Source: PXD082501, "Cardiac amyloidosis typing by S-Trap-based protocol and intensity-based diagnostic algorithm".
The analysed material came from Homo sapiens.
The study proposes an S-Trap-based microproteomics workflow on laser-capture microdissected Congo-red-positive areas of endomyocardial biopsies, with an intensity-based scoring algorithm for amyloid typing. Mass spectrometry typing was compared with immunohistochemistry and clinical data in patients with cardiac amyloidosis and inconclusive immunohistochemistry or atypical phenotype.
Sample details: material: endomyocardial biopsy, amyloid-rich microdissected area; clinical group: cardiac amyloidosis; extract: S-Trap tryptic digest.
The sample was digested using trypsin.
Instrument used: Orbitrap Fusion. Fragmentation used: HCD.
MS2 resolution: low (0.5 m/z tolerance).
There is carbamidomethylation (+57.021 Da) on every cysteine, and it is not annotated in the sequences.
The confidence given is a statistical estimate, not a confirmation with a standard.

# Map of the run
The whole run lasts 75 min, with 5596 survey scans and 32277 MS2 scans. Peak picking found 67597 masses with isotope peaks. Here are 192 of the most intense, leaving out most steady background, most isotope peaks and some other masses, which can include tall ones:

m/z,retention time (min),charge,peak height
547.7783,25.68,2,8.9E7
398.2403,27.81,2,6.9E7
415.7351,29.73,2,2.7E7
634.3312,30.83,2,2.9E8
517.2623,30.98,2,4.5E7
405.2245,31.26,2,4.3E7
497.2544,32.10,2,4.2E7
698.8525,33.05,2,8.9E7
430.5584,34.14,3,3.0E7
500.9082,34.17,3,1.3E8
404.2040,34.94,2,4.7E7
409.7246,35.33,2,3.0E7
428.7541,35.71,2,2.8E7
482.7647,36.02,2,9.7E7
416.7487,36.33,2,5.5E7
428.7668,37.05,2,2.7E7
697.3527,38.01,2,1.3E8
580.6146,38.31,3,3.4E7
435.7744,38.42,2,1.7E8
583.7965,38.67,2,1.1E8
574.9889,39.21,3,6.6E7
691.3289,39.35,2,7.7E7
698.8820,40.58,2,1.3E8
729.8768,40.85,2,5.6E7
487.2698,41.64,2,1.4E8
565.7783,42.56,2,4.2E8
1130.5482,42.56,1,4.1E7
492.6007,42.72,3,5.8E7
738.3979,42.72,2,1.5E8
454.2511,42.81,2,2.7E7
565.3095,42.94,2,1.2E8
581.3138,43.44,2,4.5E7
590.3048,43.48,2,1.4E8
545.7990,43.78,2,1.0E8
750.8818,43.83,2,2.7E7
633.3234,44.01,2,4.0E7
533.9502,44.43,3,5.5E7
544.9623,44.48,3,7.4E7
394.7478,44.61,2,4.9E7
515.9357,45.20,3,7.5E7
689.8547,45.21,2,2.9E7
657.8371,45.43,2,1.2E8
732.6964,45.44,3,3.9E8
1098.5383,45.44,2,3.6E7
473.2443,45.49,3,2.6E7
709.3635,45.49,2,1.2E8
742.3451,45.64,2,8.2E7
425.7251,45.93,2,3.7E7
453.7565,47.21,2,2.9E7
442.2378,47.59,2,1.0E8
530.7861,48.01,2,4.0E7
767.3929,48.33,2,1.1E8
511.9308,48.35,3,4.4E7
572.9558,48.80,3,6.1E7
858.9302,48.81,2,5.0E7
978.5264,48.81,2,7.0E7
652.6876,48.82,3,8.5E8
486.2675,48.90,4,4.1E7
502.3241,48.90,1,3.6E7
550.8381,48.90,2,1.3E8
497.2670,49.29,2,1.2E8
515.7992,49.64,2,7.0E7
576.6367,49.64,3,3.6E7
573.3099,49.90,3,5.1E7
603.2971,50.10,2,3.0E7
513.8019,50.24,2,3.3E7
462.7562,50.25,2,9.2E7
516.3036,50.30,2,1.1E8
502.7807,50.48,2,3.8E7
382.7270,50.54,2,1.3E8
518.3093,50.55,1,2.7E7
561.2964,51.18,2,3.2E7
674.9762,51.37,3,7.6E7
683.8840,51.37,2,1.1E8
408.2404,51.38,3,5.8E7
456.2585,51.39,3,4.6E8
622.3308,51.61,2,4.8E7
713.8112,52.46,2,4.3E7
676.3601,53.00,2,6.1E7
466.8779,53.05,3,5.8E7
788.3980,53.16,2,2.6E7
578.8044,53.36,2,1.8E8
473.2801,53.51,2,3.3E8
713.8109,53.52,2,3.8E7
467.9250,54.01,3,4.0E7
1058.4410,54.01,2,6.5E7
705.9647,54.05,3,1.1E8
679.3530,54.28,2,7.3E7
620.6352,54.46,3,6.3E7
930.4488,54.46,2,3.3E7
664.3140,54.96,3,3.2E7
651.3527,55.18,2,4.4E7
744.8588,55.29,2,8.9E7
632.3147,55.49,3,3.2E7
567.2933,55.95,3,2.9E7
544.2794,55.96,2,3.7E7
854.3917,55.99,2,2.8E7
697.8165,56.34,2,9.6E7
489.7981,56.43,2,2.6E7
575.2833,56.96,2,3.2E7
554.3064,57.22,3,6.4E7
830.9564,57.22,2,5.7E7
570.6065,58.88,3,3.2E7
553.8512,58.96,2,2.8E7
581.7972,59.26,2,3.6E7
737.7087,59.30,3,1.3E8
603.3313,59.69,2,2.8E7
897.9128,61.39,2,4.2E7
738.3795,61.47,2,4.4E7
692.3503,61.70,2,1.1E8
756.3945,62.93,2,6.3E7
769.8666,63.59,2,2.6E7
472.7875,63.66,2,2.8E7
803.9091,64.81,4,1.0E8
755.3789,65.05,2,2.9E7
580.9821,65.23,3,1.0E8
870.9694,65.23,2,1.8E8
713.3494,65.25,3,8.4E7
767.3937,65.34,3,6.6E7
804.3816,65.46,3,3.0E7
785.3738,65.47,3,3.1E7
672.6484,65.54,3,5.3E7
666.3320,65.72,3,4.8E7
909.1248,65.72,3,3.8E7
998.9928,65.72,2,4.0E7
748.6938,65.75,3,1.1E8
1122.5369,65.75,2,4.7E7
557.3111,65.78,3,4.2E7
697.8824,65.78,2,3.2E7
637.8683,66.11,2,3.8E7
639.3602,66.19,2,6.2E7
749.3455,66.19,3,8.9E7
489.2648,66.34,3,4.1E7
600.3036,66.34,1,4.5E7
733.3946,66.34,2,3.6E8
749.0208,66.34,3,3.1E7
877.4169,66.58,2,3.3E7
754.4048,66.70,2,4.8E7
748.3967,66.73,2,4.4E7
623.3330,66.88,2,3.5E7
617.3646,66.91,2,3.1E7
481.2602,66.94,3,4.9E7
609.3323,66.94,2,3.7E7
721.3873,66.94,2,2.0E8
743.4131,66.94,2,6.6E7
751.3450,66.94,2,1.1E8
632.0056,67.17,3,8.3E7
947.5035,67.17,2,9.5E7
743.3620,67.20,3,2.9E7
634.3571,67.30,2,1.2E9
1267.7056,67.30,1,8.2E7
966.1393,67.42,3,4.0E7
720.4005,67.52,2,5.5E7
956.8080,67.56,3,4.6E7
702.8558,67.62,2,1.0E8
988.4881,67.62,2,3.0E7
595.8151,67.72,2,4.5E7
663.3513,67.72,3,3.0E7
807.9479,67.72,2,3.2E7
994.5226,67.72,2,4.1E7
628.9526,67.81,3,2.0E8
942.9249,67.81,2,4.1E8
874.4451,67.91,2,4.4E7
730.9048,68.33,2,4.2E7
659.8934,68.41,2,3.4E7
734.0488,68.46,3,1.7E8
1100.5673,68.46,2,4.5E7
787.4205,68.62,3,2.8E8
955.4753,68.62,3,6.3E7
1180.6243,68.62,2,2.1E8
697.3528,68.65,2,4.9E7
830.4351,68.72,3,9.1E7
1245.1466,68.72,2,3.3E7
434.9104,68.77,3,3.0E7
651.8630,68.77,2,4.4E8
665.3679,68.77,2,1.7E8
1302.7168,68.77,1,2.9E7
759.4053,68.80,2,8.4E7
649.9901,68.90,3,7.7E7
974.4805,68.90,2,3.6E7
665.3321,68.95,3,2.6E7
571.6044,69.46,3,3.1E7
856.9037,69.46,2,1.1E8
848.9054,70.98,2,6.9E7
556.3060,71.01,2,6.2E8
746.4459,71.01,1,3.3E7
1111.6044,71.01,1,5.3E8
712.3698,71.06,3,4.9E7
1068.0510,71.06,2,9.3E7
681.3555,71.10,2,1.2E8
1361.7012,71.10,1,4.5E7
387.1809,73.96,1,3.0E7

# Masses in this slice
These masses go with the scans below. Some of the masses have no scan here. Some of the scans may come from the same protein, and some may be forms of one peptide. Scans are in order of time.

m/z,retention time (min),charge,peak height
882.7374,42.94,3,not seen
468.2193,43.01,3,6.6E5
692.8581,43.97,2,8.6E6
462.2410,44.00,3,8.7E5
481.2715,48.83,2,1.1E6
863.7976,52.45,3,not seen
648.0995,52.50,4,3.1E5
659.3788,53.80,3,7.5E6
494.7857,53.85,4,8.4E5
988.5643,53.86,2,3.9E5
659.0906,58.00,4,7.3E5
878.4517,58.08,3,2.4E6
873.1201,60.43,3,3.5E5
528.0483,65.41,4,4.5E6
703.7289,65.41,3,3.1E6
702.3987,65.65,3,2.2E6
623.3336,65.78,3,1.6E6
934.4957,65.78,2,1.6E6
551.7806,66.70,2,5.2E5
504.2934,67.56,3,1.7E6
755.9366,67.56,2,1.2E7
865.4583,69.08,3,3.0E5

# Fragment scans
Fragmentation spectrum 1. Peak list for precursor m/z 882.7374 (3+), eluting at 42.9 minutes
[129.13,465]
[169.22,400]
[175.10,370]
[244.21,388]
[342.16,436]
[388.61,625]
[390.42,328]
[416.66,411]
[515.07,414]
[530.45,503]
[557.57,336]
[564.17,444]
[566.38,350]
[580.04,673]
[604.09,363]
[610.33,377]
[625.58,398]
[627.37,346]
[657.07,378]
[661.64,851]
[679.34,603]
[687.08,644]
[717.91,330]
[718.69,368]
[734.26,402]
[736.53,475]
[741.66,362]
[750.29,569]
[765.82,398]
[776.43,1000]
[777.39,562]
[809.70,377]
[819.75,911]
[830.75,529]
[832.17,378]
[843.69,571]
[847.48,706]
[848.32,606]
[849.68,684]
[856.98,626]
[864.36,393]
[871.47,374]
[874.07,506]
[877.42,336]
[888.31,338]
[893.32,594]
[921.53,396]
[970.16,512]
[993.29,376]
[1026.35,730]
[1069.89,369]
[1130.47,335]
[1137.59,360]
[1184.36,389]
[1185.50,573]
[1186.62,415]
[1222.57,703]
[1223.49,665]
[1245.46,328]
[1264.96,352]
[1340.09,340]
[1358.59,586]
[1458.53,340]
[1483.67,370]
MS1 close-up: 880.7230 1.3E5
Sequence: APARPAPDAPEDTGDSDEW[+31.9898]VFDKK
Probability: 35%
Lower-ranked matches: another sequence or form - 65%
From: Myosin-binding protein C, cardiac-type (MYBPC3, Q14896), if the peptide is right
Peak identities:
129.13	y1-H2O
169.22	b2
390.42	y3
564.17	b6
776.43	b8
777.39	b8 isotope
847.48	b9
993.29	y17++
1185.50	y9
1458.53	y12

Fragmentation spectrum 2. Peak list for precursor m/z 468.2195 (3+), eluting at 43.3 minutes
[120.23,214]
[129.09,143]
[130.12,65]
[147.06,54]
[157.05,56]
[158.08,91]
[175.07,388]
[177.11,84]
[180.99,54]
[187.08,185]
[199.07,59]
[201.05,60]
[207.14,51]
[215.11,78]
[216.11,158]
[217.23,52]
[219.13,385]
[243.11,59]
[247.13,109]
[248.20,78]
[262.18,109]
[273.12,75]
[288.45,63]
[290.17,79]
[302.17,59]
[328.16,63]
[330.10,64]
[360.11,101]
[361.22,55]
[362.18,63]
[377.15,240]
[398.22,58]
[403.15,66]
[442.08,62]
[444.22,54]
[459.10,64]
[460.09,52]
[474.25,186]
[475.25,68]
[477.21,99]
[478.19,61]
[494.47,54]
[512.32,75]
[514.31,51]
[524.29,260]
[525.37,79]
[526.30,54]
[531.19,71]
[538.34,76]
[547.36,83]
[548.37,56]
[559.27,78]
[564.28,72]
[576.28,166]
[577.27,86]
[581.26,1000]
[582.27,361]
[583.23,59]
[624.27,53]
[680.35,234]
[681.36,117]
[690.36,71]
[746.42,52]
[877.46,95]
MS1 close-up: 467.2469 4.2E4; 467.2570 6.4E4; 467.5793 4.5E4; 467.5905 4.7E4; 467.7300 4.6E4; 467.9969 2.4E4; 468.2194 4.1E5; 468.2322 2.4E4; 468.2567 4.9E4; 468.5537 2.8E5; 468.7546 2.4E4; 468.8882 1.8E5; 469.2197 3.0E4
Sequence: VFSQNM[+15.9949]VGFSDR
Probability: 99%
From: Myosin-binding protein C, cardiac-type (MYBPC3, Q14896)
Peak identities:
120.23	immonium F
158.08	y1-NH3
175.07	y1
219.13	a2
247.13	b2
273.12	y2-NH3
290.17	y2
360.11	y3-NH3
362.18	b6++
377.15	y3
444.22	b4-H2O
524.29	y4
525.37	y4 isotope
559.27	b5-NH3
564.28	y5-NH3
576.28	b5
581.26	y5
582.27	y5 isotope
680.35	y6
681.36	y6 isotope

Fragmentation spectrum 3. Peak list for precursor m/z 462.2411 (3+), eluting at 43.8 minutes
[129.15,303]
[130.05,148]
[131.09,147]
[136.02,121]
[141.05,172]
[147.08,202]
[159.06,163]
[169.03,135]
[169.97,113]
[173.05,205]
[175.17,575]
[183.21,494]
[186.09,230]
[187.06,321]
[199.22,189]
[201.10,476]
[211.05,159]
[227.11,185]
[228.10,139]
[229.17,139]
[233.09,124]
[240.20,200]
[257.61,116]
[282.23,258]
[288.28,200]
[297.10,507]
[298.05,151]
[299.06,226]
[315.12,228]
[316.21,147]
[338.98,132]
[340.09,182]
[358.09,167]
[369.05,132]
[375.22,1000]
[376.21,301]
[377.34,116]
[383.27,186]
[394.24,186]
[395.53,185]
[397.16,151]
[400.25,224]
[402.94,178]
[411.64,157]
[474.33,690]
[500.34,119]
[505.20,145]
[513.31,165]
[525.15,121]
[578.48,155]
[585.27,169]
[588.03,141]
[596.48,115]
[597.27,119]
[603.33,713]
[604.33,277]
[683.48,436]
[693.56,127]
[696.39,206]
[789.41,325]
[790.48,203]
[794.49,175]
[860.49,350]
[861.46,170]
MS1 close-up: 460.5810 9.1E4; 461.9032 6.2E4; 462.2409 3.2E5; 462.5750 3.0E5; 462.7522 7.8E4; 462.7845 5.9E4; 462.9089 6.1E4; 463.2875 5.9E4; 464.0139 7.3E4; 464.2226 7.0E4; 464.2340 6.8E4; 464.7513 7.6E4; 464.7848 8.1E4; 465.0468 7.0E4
Sequence: EGQPLAGEEVSIR
Probability: 99%
From: Myosin-binding protein C, cardiac-type (MYBPC3, Q14896)
Peak identities:
159.06	a2
169.03	b2-H2O
175.17	y1
187.06	b2
288.28	y2
297.10	b3-H2O
315.12	b3
375.22	y3
376.21	y3 isotope
474.33	y4
603.33	y5
604.33	y5 isotope
789.41	y7
790.48	y7 isotope
860.49	y8
861.46	y8 isotope

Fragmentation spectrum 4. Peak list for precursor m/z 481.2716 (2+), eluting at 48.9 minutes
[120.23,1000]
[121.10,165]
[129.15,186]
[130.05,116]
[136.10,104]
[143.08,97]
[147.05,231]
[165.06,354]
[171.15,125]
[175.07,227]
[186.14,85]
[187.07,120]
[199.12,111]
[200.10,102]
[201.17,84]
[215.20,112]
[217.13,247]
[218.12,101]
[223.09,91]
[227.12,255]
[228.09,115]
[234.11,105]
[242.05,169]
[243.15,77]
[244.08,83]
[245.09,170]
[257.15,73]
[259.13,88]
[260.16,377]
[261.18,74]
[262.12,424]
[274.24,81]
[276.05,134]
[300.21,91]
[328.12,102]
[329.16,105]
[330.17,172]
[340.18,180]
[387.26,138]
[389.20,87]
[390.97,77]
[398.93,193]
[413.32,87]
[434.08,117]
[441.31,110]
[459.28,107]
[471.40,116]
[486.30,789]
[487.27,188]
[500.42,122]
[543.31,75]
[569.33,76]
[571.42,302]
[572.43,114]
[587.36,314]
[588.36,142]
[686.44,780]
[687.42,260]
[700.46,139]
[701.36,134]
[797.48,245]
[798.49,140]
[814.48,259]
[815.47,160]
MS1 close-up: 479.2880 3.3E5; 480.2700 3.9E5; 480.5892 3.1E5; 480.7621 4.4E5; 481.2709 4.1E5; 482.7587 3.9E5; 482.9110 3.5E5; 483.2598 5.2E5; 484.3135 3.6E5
Sequence: FNITPEIK
Probability: 99%
From: Carnitine O-acetyltransferase (CRAT, P43155)
Peak identities:
129.15	y1-H2O
147.05	y1
234.11	a2
244.08	b2-H2O
245.09	b2-NH3
260.16	y2
262.12	b2
389.20	y3
459.28	b4-NH3
486.30	y4
487.27	y4 isotope
569.33	y5-H2O
587.36	y5
588.36	y5 isotope
700.46	y6
797.48	y7-NH3 or b7-H2O
814.48	y7

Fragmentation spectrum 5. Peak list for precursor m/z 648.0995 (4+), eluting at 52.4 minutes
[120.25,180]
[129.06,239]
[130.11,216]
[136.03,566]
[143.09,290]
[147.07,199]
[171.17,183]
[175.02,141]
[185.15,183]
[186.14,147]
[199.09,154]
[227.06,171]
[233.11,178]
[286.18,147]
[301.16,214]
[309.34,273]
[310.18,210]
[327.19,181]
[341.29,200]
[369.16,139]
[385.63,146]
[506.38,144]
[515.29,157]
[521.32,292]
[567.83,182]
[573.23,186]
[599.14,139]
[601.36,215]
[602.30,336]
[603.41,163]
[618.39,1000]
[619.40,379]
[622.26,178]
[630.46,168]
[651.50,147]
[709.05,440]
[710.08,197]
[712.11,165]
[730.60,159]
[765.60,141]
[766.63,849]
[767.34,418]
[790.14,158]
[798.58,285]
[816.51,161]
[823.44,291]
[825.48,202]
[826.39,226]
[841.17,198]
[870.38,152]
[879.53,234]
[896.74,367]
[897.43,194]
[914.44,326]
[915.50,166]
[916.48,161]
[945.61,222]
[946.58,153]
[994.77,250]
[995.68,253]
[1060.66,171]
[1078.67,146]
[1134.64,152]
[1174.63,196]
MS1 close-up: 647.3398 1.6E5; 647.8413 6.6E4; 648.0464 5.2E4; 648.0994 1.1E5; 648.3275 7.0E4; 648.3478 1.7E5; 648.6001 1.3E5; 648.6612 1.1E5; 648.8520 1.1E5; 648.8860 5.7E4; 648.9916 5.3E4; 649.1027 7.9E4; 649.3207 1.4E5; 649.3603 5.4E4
Sequence: AATTKEPVFIPRPGITYEPPNYK
Probability: 90%
From: Myosin-binding protein C, cardiac-type (MYBPC3, Q14896)
Peak identities:
120.25	immonium F
136.03	immonium Y
143.09	b2
147.07	y1
310.18	y2
327.19	b4-H2O
506.38	y8++
521.32	y4
601.36	y5-NH3
602.30	b6
603.41	b6 isotope
618.39	y5
619.40	y5 isotope
709.05	y12-H2O++
766.63	y13++
790.14	b15++
798.58	b8
823.44	y14++
896.74	y15++
945.61	b9
946.58	b9 isotope
994.77	y17++

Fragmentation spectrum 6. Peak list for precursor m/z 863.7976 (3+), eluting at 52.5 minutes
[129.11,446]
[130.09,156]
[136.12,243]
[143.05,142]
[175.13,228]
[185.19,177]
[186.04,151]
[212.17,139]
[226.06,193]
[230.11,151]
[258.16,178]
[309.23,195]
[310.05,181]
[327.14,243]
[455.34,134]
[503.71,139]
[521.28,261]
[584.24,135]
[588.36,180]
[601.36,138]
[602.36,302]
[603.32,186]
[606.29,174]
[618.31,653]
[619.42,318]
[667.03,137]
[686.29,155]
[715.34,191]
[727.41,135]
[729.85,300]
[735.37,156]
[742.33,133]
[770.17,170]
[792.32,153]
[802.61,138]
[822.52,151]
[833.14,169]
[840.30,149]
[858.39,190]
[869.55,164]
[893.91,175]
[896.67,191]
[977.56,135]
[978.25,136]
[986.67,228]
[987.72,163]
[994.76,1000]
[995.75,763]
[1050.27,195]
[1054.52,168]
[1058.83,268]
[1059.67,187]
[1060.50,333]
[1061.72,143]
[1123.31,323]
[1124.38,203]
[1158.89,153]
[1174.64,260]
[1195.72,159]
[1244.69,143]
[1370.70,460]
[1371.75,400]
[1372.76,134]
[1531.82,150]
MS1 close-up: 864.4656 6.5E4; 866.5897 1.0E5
Same neutral mass as scan 5, at another charge and at about the same time. The peaks in common include that scan's b2, b6, y4, y5, y15++ and y17++.
Sequence: AATTKEPVFIPRPGITYEPPNYK
Probability: 99%
From: Myosin-binding protein C, cardiac-type (MYBPC3, Q14896)
Peak identities:
129.11	y1-H2O
136.12	immonium Y
143.05	b2
226.06	b3-H2O
327.14	b4-H2O
455.34	b5-H2O
521.28	y4
584.24	b6-H2O
601.36	y5-NH3
602.36	b6
618.31	y5
619.42	y5 isotope
840.30	y22+++ or b16++
896.67	y15++
977.56	b18-H2O++
986.67	b18++
994.76	y17++
1123.31	y19++
1531.82	y13

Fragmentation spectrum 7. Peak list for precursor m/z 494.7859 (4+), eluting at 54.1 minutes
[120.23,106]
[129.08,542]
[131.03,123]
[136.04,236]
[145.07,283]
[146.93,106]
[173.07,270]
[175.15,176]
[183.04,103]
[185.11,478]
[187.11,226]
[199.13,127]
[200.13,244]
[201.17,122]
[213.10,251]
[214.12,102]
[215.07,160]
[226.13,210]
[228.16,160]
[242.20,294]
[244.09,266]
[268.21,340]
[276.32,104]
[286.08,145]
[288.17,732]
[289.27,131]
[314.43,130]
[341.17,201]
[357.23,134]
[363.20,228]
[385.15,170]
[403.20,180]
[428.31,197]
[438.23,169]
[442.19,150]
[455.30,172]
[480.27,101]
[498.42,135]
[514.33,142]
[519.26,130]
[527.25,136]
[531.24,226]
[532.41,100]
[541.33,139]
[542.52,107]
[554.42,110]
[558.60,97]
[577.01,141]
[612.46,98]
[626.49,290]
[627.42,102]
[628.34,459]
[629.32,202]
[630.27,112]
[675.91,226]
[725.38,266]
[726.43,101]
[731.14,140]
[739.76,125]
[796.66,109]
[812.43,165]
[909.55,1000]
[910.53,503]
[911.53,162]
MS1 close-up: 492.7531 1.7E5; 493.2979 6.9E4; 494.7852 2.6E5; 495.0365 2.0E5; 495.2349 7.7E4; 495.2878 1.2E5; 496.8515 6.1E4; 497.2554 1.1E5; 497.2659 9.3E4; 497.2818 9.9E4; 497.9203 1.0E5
Sequence: ATLVLQVVDKPSPPQDLR
Probability: 99%
From: Myosin-binding protein C, cardiac-type (MYBPC3, Q14896)
Peak identities:
145.07	a2
173.07	b2
175.15	y1
268.21	b3-H2O
286.08	b3
288.17	y2
357.23	a4
363.20	y6++ or b7++
403.20	y3
480.27	b5-H2O
519.26	y9++
531.24	y4
532.41	y4 isotope
577.01	y10++
628.34	y5
629.32	y5 isotope
675.91	y12++
725.38	y6
726.43	y6 isotope
796.66	y14++
812.43	y7
909.55	y8
910.53	y8 isotope

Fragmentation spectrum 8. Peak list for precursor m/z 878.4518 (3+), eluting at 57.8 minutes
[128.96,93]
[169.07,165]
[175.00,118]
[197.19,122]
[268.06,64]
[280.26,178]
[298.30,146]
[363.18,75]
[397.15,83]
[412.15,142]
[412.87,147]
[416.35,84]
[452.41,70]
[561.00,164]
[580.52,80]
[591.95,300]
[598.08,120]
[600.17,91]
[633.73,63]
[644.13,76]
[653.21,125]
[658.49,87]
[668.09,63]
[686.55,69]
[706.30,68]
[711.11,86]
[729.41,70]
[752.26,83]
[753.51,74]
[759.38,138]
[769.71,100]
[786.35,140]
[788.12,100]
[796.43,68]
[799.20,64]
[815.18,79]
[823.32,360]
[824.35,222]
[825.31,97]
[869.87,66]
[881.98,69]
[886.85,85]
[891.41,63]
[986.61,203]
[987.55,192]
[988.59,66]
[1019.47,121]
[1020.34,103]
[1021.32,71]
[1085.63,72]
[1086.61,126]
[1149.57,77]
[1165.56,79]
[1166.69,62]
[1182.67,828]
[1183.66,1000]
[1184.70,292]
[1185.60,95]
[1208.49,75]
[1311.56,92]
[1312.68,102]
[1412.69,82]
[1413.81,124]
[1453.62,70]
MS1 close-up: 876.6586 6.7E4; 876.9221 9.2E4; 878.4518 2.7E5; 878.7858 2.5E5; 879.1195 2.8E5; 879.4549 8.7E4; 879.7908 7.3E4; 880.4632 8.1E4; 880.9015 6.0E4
Sequence: AHNM[+15.9949]AGPGAPVTTTEPVTVQEILQR
Probability: 85%
Lower-ranked matches: AHNMAGP[+15.9949]GAPVTTTEPVTVQEILQR - 15%
From: Myosin-binding protein C, cardiac-type (MYBPC3, Q14896)
Peak identities for the first candidate:
175.00	y1
412.15	b9++
416.35	y3
561.00	b12++
591.95	y10++
598.08	b6
658.49	y5
752.26	b8
786.35	y6
823.32	b9
986.61	y8
1019.47	b11
1085.63	y9
1165.56	y10-NH3
1166.69	y10-NH3 isotope
1182.67	y10
1311.56	y11
1412.69	y12

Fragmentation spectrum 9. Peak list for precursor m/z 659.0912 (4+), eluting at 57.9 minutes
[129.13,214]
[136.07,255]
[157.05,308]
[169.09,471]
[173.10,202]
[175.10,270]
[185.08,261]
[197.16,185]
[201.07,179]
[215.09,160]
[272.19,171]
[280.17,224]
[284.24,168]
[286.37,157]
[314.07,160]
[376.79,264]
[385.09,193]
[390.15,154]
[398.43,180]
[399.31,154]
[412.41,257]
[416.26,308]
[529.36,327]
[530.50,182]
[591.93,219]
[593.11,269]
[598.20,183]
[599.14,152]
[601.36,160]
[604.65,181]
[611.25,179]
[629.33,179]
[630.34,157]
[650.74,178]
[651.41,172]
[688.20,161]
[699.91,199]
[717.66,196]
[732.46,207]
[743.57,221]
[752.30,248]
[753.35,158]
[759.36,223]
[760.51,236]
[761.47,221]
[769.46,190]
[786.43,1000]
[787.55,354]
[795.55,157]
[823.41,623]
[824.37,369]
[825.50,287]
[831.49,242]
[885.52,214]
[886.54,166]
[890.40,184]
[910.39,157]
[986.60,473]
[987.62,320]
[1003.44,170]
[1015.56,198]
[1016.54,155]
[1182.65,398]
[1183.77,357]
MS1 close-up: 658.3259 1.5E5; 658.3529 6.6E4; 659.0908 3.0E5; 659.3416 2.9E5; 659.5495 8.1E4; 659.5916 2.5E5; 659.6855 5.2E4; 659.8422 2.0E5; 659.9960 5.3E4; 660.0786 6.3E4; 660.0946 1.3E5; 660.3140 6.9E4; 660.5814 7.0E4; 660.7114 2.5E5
The same neutral mass as scan 8, in a different charge state and at about the same time. Recurring here: scan 8's b9, b9++, y1, y3, y6, y8, y10 and y10++.
Sequence: AHNM[+15.9949]AGPGAPVTTTEPVTVQEILQR
Probability: 55%
Lower-ranked matches: AHNMAGP[+15.9949]GAPVTTTEPVTVQEILQR - 35%
From: Myosin-binding protein C, cardiac-type (MYBPC3, Q14896)
Peak identities for the first candidate:
157.05	y1-H2O
175.10	y1
376.79	b8++
412.41	b9++
416.26	y3
529.36	y4
591.93	y10++
598.20	b6
611.25	b13++
752.30	b8
769.46	y6-NH3
786.43	y6
787.55	y6 isotope
823.41	b9
885.52	y7
986.60	y8
987.62	y8 isotope
1182.65	y10
1183.77	y10 isotope

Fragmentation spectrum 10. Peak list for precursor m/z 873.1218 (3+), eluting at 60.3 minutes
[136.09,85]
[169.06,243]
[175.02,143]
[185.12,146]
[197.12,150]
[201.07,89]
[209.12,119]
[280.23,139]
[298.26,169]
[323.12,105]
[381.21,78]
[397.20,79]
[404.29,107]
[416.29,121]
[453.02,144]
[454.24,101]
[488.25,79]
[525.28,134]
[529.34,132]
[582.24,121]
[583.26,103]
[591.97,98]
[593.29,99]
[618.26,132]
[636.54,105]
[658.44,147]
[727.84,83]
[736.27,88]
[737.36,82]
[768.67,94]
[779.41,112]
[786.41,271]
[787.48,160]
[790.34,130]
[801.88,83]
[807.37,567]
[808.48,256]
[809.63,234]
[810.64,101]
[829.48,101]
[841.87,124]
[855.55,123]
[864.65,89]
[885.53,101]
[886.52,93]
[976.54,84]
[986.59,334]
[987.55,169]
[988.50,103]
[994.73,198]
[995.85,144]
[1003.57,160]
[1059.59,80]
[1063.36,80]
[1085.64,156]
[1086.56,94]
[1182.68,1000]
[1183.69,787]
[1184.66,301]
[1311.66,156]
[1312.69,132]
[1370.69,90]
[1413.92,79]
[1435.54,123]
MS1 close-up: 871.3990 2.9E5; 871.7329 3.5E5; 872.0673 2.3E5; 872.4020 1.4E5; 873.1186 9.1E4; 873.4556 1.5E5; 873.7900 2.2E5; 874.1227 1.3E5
Compared with scan 8, the neutral mass is about 15.99 Da lighter. The peaks in common include that scan's y3, y5, y6, y8, y9, y10, y10++ and y11. Shifted by that mass, divided by the ion's charge: scan 8's b6 to 582.24, b8 to 736.27, b9 to 807.37, b9++ to 404.29, b11 to 1003.57.
Sequence: AHNMAGPGAPVTTTEPVTVQEILQR
Probability: 99%
From: Myosin-binding protein C, cardiac-type (MYBPC3, Q14896)
Peak identities:
175.02	y1
209.12	b2
323.12	b3
404.29	b9++
416.29	y3
525.28	b5
529.34	y4
582.24	b6
591.97	y10++
658.44	y5
736.27	b8
779.41	a9
786.41	y6
787.48	y6 isotope
790.34	b9-NH3
807.37	b9
808.48	b9 isotope
885.53	y7
986.59	y8
987.55	y8 isotope
1003.57	b11
1085.64	y9
1182.68	y10
1183.69	y10 isotope
1311.66	y11
1312.69	y11 isotope
1435.54	b15

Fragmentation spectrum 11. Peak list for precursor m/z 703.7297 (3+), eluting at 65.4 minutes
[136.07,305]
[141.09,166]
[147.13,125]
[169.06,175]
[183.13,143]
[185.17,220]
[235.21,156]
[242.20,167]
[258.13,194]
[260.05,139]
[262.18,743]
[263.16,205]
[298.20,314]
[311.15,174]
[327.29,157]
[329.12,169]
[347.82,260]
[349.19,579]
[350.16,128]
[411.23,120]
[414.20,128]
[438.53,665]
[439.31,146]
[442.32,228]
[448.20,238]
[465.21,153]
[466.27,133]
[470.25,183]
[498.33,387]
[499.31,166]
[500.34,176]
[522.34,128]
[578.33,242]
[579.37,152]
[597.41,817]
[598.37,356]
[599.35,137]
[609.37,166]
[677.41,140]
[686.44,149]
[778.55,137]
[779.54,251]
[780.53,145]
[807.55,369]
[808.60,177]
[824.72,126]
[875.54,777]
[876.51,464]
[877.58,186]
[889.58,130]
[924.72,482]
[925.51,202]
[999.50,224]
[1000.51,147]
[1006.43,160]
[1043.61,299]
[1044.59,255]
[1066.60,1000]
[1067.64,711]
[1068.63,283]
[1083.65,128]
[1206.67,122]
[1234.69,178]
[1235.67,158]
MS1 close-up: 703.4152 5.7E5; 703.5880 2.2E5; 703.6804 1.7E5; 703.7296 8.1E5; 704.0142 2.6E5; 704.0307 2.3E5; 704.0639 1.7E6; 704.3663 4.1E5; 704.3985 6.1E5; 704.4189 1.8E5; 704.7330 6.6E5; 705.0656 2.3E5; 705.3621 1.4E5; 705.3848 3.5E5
Sequence: LRLDVPISGDPAPTVIW[+3.9949]QK
Probability: 85%
Lower-ranked matches: another sequence or form - 15%
From: Myosin-binding protein C, cardiac-type (MYBPC3, Q14896)
Peak identities:
136.07	b2++
147.13	y1
242.20	a2
258.13	y2-NH3
347.82	b6++
438.53	y7++
465.21	y3
498.33	b4
499.31	b4 isotope
522.34	y9++
578.33	y4
597.41	b5
598.37	b5 isotope
677.41	y5
778.55	y6
779.54	a7
807.55	b7
808.60	b7 isotope
875.54	y7
876.51	y7 isotope
1043.61	y9
1066.60	b10
1067.64	b10 isotope
1234.69	b12
1235.67	b12 isotope

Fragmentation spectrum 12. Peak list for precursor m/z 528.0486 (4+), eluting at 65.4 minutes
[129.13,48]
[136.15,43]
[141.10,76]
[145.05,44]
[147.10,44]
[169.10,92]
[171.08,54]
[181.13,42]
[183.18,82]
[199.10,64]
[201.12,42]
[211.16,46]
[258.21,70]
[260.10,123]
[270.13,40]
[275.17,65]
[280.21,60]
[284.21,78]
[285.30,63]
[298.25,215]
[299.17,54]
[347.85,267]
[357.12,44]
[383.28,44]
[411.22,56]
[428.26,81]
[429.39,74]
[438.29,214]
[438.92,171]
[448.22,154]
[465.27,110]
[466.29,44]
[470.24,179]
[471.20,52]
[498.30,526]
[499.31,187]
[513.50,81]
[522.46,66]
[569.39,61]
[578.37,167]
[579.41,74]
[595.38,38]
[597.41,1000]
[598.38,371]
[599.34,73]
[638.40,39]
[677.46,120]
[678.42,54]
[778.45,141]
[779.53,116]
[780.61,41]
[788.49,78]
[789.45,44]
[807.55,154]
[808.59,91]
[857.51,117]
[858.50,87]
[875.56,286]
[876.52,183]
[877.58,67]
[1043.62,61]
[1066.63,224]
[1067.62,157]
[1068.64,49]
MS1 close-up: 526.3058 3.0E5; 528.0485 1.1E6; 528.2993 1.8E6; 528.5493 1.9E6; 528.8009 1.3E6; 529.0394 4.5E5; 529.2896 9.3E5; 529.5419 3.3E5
Same neutral mass as scan 11, in a different charge state and at about the same time. Shared peaks include that scan's y3, y4, y5, y6, y7, y7++, y9 and y9++.
Sequence: LRLDVPISGDPAPTVIW[+3.9949]QK
Probability: 90%
From: Myosin-binding protein C, cardiac-type (MYBPC3, Q14896)
Peak identities:
129.13	y1-H2O
147.10	y1
258.21	y2-NH3
270.13	b2
275.17	y2
347.85	b6++
383.28	b3
438.29	y7++
448.22	y3-NH3
465.27	y3
466.29	y3 isotope
498.30	b4
499.31	b4 isotope
513.50	y9-H2O++
522.46	y9++
569.39	a5
578.37	y4
597.41	b5
598.38	b5 isotope
677.46	y5
678.42	y5 isotope
778.45	y6
807.55	b7
808.59	b7 isotope
857.51	y7-H2O
875.56	y7
1043.62	y9
1066.63	b10
1067.62	b10 isotope

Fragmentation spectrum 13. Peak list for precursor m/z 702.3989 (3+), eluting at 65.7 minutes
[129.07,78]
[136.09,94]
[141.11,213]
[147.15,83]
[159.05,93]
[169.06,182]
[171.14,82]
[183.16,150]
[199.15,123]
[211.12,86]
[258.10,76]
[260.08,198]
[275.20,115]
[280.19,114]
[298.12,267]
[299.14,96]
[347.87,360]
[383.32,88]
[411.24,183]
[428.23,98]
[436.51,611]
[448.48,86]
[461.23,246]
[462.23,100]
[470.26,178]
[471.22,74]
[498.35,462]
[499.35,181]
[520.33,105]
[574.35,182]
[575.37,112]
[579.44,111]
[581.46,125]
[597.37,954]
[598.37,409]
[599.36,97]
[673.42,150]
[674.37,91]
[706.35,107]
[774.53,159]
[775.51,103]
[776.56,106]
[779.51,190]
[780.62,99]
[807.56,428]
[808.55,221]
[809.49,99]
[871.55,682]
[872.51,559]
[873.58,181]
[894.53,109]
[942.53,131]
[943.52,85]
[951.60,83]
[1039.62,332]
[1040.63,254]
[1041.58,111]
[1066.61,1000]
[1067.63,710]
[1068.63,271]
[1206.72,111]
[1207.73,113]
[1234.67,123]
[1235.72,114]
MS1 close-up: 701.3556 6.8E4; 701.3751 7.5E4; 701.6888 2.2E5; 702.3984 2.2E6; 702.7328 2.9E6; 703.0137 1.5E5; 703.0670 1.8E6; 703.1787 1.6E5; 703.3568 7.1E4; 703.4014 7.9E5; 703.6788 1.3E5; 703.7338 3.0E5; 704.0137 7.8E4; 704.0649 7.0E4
Against scan 12, the neutral mass is about 3.99 Da lighter. Recurring here: that scan's b3, b4, b5, b6++, b7, b10, y1 and y2. Shifted by that mass: scan 12's y3 to 461.23, y4 to 574.35, y5 to 673.42, y6 to 774.53, y7 to 871.55.
Sequence: LRLDVPISGDPAPTVIWQK
Probability: 99%
From: Myosin-binding protein C, cardiac-type (MYBPC3, Q14896)
Peak identities:
129.07	y1-H2O
147.15	y1
159.05	immonium W
258.10	y2-NH3
275.20	y2
347.87	b6++
383.32	b3
436.51	y7++
461.23	y3
462.23	y3 isotope
498.35	b4
499.35	b4 isotope
520.33	y9++
574.35	y4
579.44	b5-H2O
597.37	b5
598.37	b5 isotope
673.42	y5
706.35	y13++
774.53	y6
775.51	y6 isotope
779.51	a7
807.56	b7
808.55	b7 isotope
871.55	y7
894.53	b8
942.53	y8
943.52	y8 isotope
951.60	b9
1039.62	y9
1040.63	y9 isotope
1066.61	b10
1067.63	b10 isotope
1234.67	b12
1235.72	b12 isotope

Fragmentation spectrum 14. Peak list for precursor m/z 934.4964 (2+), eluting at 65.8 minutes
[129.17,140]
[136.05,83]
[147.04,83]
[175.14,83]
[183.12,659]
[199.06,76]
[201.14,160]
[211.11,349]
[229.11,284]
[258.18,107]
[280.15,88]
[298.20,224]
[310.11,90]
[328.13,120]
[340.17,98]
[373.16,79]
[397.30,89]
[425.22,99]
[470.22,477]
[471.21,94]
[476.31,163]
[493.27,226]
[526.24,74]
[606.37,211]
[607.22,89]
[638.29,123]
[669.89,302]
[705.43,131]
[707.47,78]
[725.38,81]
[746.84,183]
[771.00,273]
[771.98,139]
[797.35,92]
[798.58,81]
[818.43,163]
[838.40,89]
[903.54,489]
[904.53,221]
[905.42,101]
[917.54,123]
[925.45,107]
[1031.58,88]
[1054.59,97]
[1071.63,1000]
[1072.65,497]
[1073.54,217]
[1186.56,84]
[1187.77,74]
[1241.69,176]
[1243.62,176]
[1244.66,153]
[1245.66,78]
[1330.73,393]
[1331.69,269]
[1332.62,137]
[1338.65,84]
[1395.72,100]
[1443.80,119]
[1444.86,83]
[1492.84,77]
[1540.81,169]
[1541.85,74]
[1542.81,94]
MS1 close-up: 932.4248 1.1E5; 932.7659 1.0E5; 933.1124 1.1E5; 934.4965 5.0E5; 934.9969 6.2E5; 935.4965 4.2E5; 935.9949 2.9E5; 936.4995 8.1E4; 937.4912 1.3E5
Sequence: LDVPISGDPAPTVIW[+31.9898]QK
Probability: 90%
From: Myosin-binding protein C, cardiac-type (MYBPC3, Q14896)
Peak identities:
129.17	y1-H2O
147.04	y1
201.14	a2
211.11	b2-H2O
229.11	b2
258.18	y2-NH3
310.11	b3-H2O
328.13	b3
397.30	a4
425.22	b4
476.31	y3-NH3
493.27	y3
606.37	y4
607.22	y4 isotope
705.43	y5
771.00	y14++
797.35	b8
903.54	y7
904.53	y7 isotope
925.45	precursor-H2O++
1054.59	y9-NH3
1071.63	y9
1072.65	y9 isotope
1186.56	y10
1243.62	y11
1330.73	y12
1331.69	y12 isotope
1443.80	y13
1444.86	y13 isotope
1540.81	y14
1541.85	y14 isotope

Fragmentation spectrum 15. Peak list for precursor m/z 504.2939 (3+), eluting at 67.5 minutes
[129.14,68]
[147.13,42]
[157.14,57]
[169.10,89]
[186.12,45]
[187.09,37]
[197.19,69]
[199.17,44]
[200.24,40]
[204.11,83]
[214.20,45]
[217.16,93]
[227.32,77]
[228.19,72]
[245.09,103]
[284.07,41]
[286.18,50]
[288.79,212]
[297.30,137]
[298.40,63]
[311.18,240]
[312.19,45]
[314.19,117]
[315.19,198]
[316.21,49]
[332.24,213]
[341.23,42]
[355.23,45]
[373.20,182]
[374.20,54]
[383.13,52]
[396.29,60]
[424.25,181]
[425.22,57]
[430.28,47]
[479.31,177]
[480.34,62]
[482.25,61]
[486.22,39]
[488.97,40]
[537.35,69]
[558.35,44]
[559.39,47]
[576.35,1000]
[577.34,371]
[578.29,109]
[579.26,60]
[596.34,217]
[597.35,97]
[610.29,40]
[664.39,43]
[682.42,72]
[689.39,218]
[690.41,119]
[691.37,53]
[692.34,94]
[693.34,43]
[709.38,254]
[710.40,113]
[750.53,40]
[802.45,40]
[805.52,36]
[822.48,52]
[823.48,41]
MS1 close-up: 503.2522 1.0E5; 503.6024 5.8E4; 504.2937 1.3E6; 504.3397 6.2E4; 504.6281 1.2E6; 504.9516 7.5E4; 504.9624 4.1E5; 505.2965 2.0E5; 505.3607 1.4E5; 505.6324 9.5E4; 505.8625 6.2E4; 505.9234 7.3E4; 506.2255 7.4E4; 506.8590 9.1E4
Sequence: VGEPVNLLIPFQGK
Probability: 99%
From: Myosin-binding protein C, cardiac-type (MYBPC3, Q14896)
Peak identities:
147.13	y1
157.14	b2
186.12	y2-H2O
204.11	y2
286.18	b3
288.79	y5++
314.19	y3-H2O
315.19	y3-NH3
332.24	y3
383.13	b4
479.31	y4
480.34	y4 isotope
482.25	b5
558.35	y5-H2O
576.35	y5
577.34	y5 isotope
596.34	b6
597.35	b6 isotope
689.39	y6
690.41	y6 isotope
709.38	b7
710.40	b7 isotope
802.45	y7
805.52	b8-NH3
822.48	b8

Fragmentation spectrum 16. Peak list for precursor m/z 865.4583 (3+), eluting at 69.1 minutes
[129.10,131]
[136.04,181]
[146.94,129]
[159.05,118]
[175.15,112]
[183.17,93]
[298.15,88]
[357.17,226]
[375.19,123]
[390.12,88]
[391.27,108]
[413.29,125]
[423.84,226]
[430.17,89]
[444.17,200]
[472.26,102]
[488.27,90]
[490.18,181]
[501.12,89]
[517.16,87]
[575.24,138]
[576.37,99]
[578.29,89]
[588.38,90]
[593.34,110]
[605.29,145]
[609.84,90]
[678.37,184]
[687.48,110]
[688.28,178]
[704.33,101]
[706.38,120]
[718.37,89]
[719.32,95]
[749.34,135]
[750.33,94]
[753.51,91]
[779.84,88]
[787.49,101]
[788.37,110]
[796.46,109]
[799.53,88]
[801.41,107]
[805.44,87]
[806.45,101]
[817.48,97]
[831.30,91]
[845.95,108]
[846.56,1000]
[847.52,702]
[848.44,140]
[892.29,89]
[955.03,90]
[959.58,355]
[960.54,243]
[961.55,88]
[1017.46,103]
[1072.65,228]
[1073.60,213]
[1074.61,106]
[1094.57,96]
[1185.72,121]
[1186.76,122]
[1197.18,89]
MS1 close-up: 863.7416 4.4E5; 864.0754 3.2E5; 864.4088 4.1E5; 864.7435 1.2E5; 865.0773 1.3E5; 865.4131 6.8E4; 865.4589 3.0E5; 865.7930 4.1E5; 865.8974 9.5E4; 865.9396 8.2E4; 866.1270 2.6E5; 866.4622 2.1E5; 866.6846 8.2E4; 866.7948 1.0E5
Sequence: ESVNYLVSQQNM[+15.9949]LLIPASFSPLK
Probability: 99%
From: Protein NipSnap homolog 3B (NIPSNAP3B, Q9BS92)
Peak identities:
129.10	y1-H2O
136.04	immonium Y
146.94	y1
298.15	b3-H2O
357.17	y3
423.84	y8++
430.17	b4
444.17	y4
575.24	b5-H2O
593.34	b5 or y11++
678.37	y6
688.28	b6-H2O
706.38	b6
749.34	y7
788.37	b7-NH3 or y14++
805.44	b7
846.56	y8
847.52	y8 isotope
892.29	b8
959.58	y9
960.54	y9 isotope
1072.65	y10
1185.72	y11

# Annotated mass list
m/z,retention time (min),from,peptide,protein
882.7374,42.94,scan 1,APARPAPDAPEDTGDSDEW[+31.9898]VFDKK (only a guess),"MYBPC3, if the peptide is right"
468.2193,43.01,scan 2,VFSQNM[+15.9949]VGFSDR,MYBPC3
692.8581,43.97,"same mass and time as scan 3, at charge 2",EGQPLAGEEVSIR,MYBPC3
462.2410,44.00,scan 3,EGQPLAGEEVSIR,MYBPC3
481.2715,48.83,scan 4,FNITPEIK,CRAT
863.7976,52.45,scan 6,AATTKEPVFIPRPGITYEPPNYK,MYBPC3
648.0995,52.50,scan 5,AATTKEPVFIPRPGITYEPPNYK,MYBPC3
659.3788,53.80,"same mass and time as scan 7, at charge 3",ATLVLQVVDKPSPPQDLR,MYBPC3
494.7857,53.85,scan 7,ATLVLQVVDKPSPPQDLR,MYBPC3
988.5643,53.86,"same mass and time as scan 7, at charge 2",ATLVLQVVDKPSPPQDLR,MYBPC3
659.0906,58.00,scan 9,AHNM[+15.9949]AGPGAPVTTTEPVTVQEILQR (site uncertain),MYBPC3
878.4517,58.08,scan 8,AHNM[+15.9949]AGPGAPVTTTEPVTVQEILQR (site uncertain),MYBPC3
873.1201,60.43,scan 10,AHNMAGPGAPVTTTEPVTVQEILQR,MYBPC3
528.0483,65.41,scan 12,LRLDVPISGDPAPTVIW[+3.9949]QK,MYBPC3
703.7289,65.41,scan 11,LRLDVPISGDPAPTVIW[+3.9949]QK,MYBPC3
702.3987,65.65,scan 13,LRLDVPISGDPAPTVIWQK,MYBPC3
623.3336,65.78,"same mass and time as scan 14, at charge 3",LDVPISGDPAPTVIW[+31.9898]QK,MYBPC3
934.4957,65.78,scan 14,LDVPISGDPAPTVIW[+31.9898]QK,MYBPC3
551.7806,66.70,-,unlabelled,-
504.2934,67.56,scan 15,VGEPVNLLIPFQGK,MYBPC3
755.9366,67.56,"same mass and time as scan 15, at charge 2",VGEPVNLLIPFQGK,MYBPC3
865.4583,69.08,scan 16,ESVNYLVSQQNM[+15.9949]LLIPASFSPLK,NIPSNAP3B

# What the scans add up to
- Scans 2, 3, 5, 6, 7, 8, 9, 10, 11, 12, 13, 14 and 15: 8 peptides of Myosin-binding protein C, cardiac-type (MYBPC3, Q14896). These scans cover residues 667-685, 946-970, 987-1000, 1010-1022, 1056-1073 and 1139-1173 of its 1274 residues. Scan 1 may belong here too.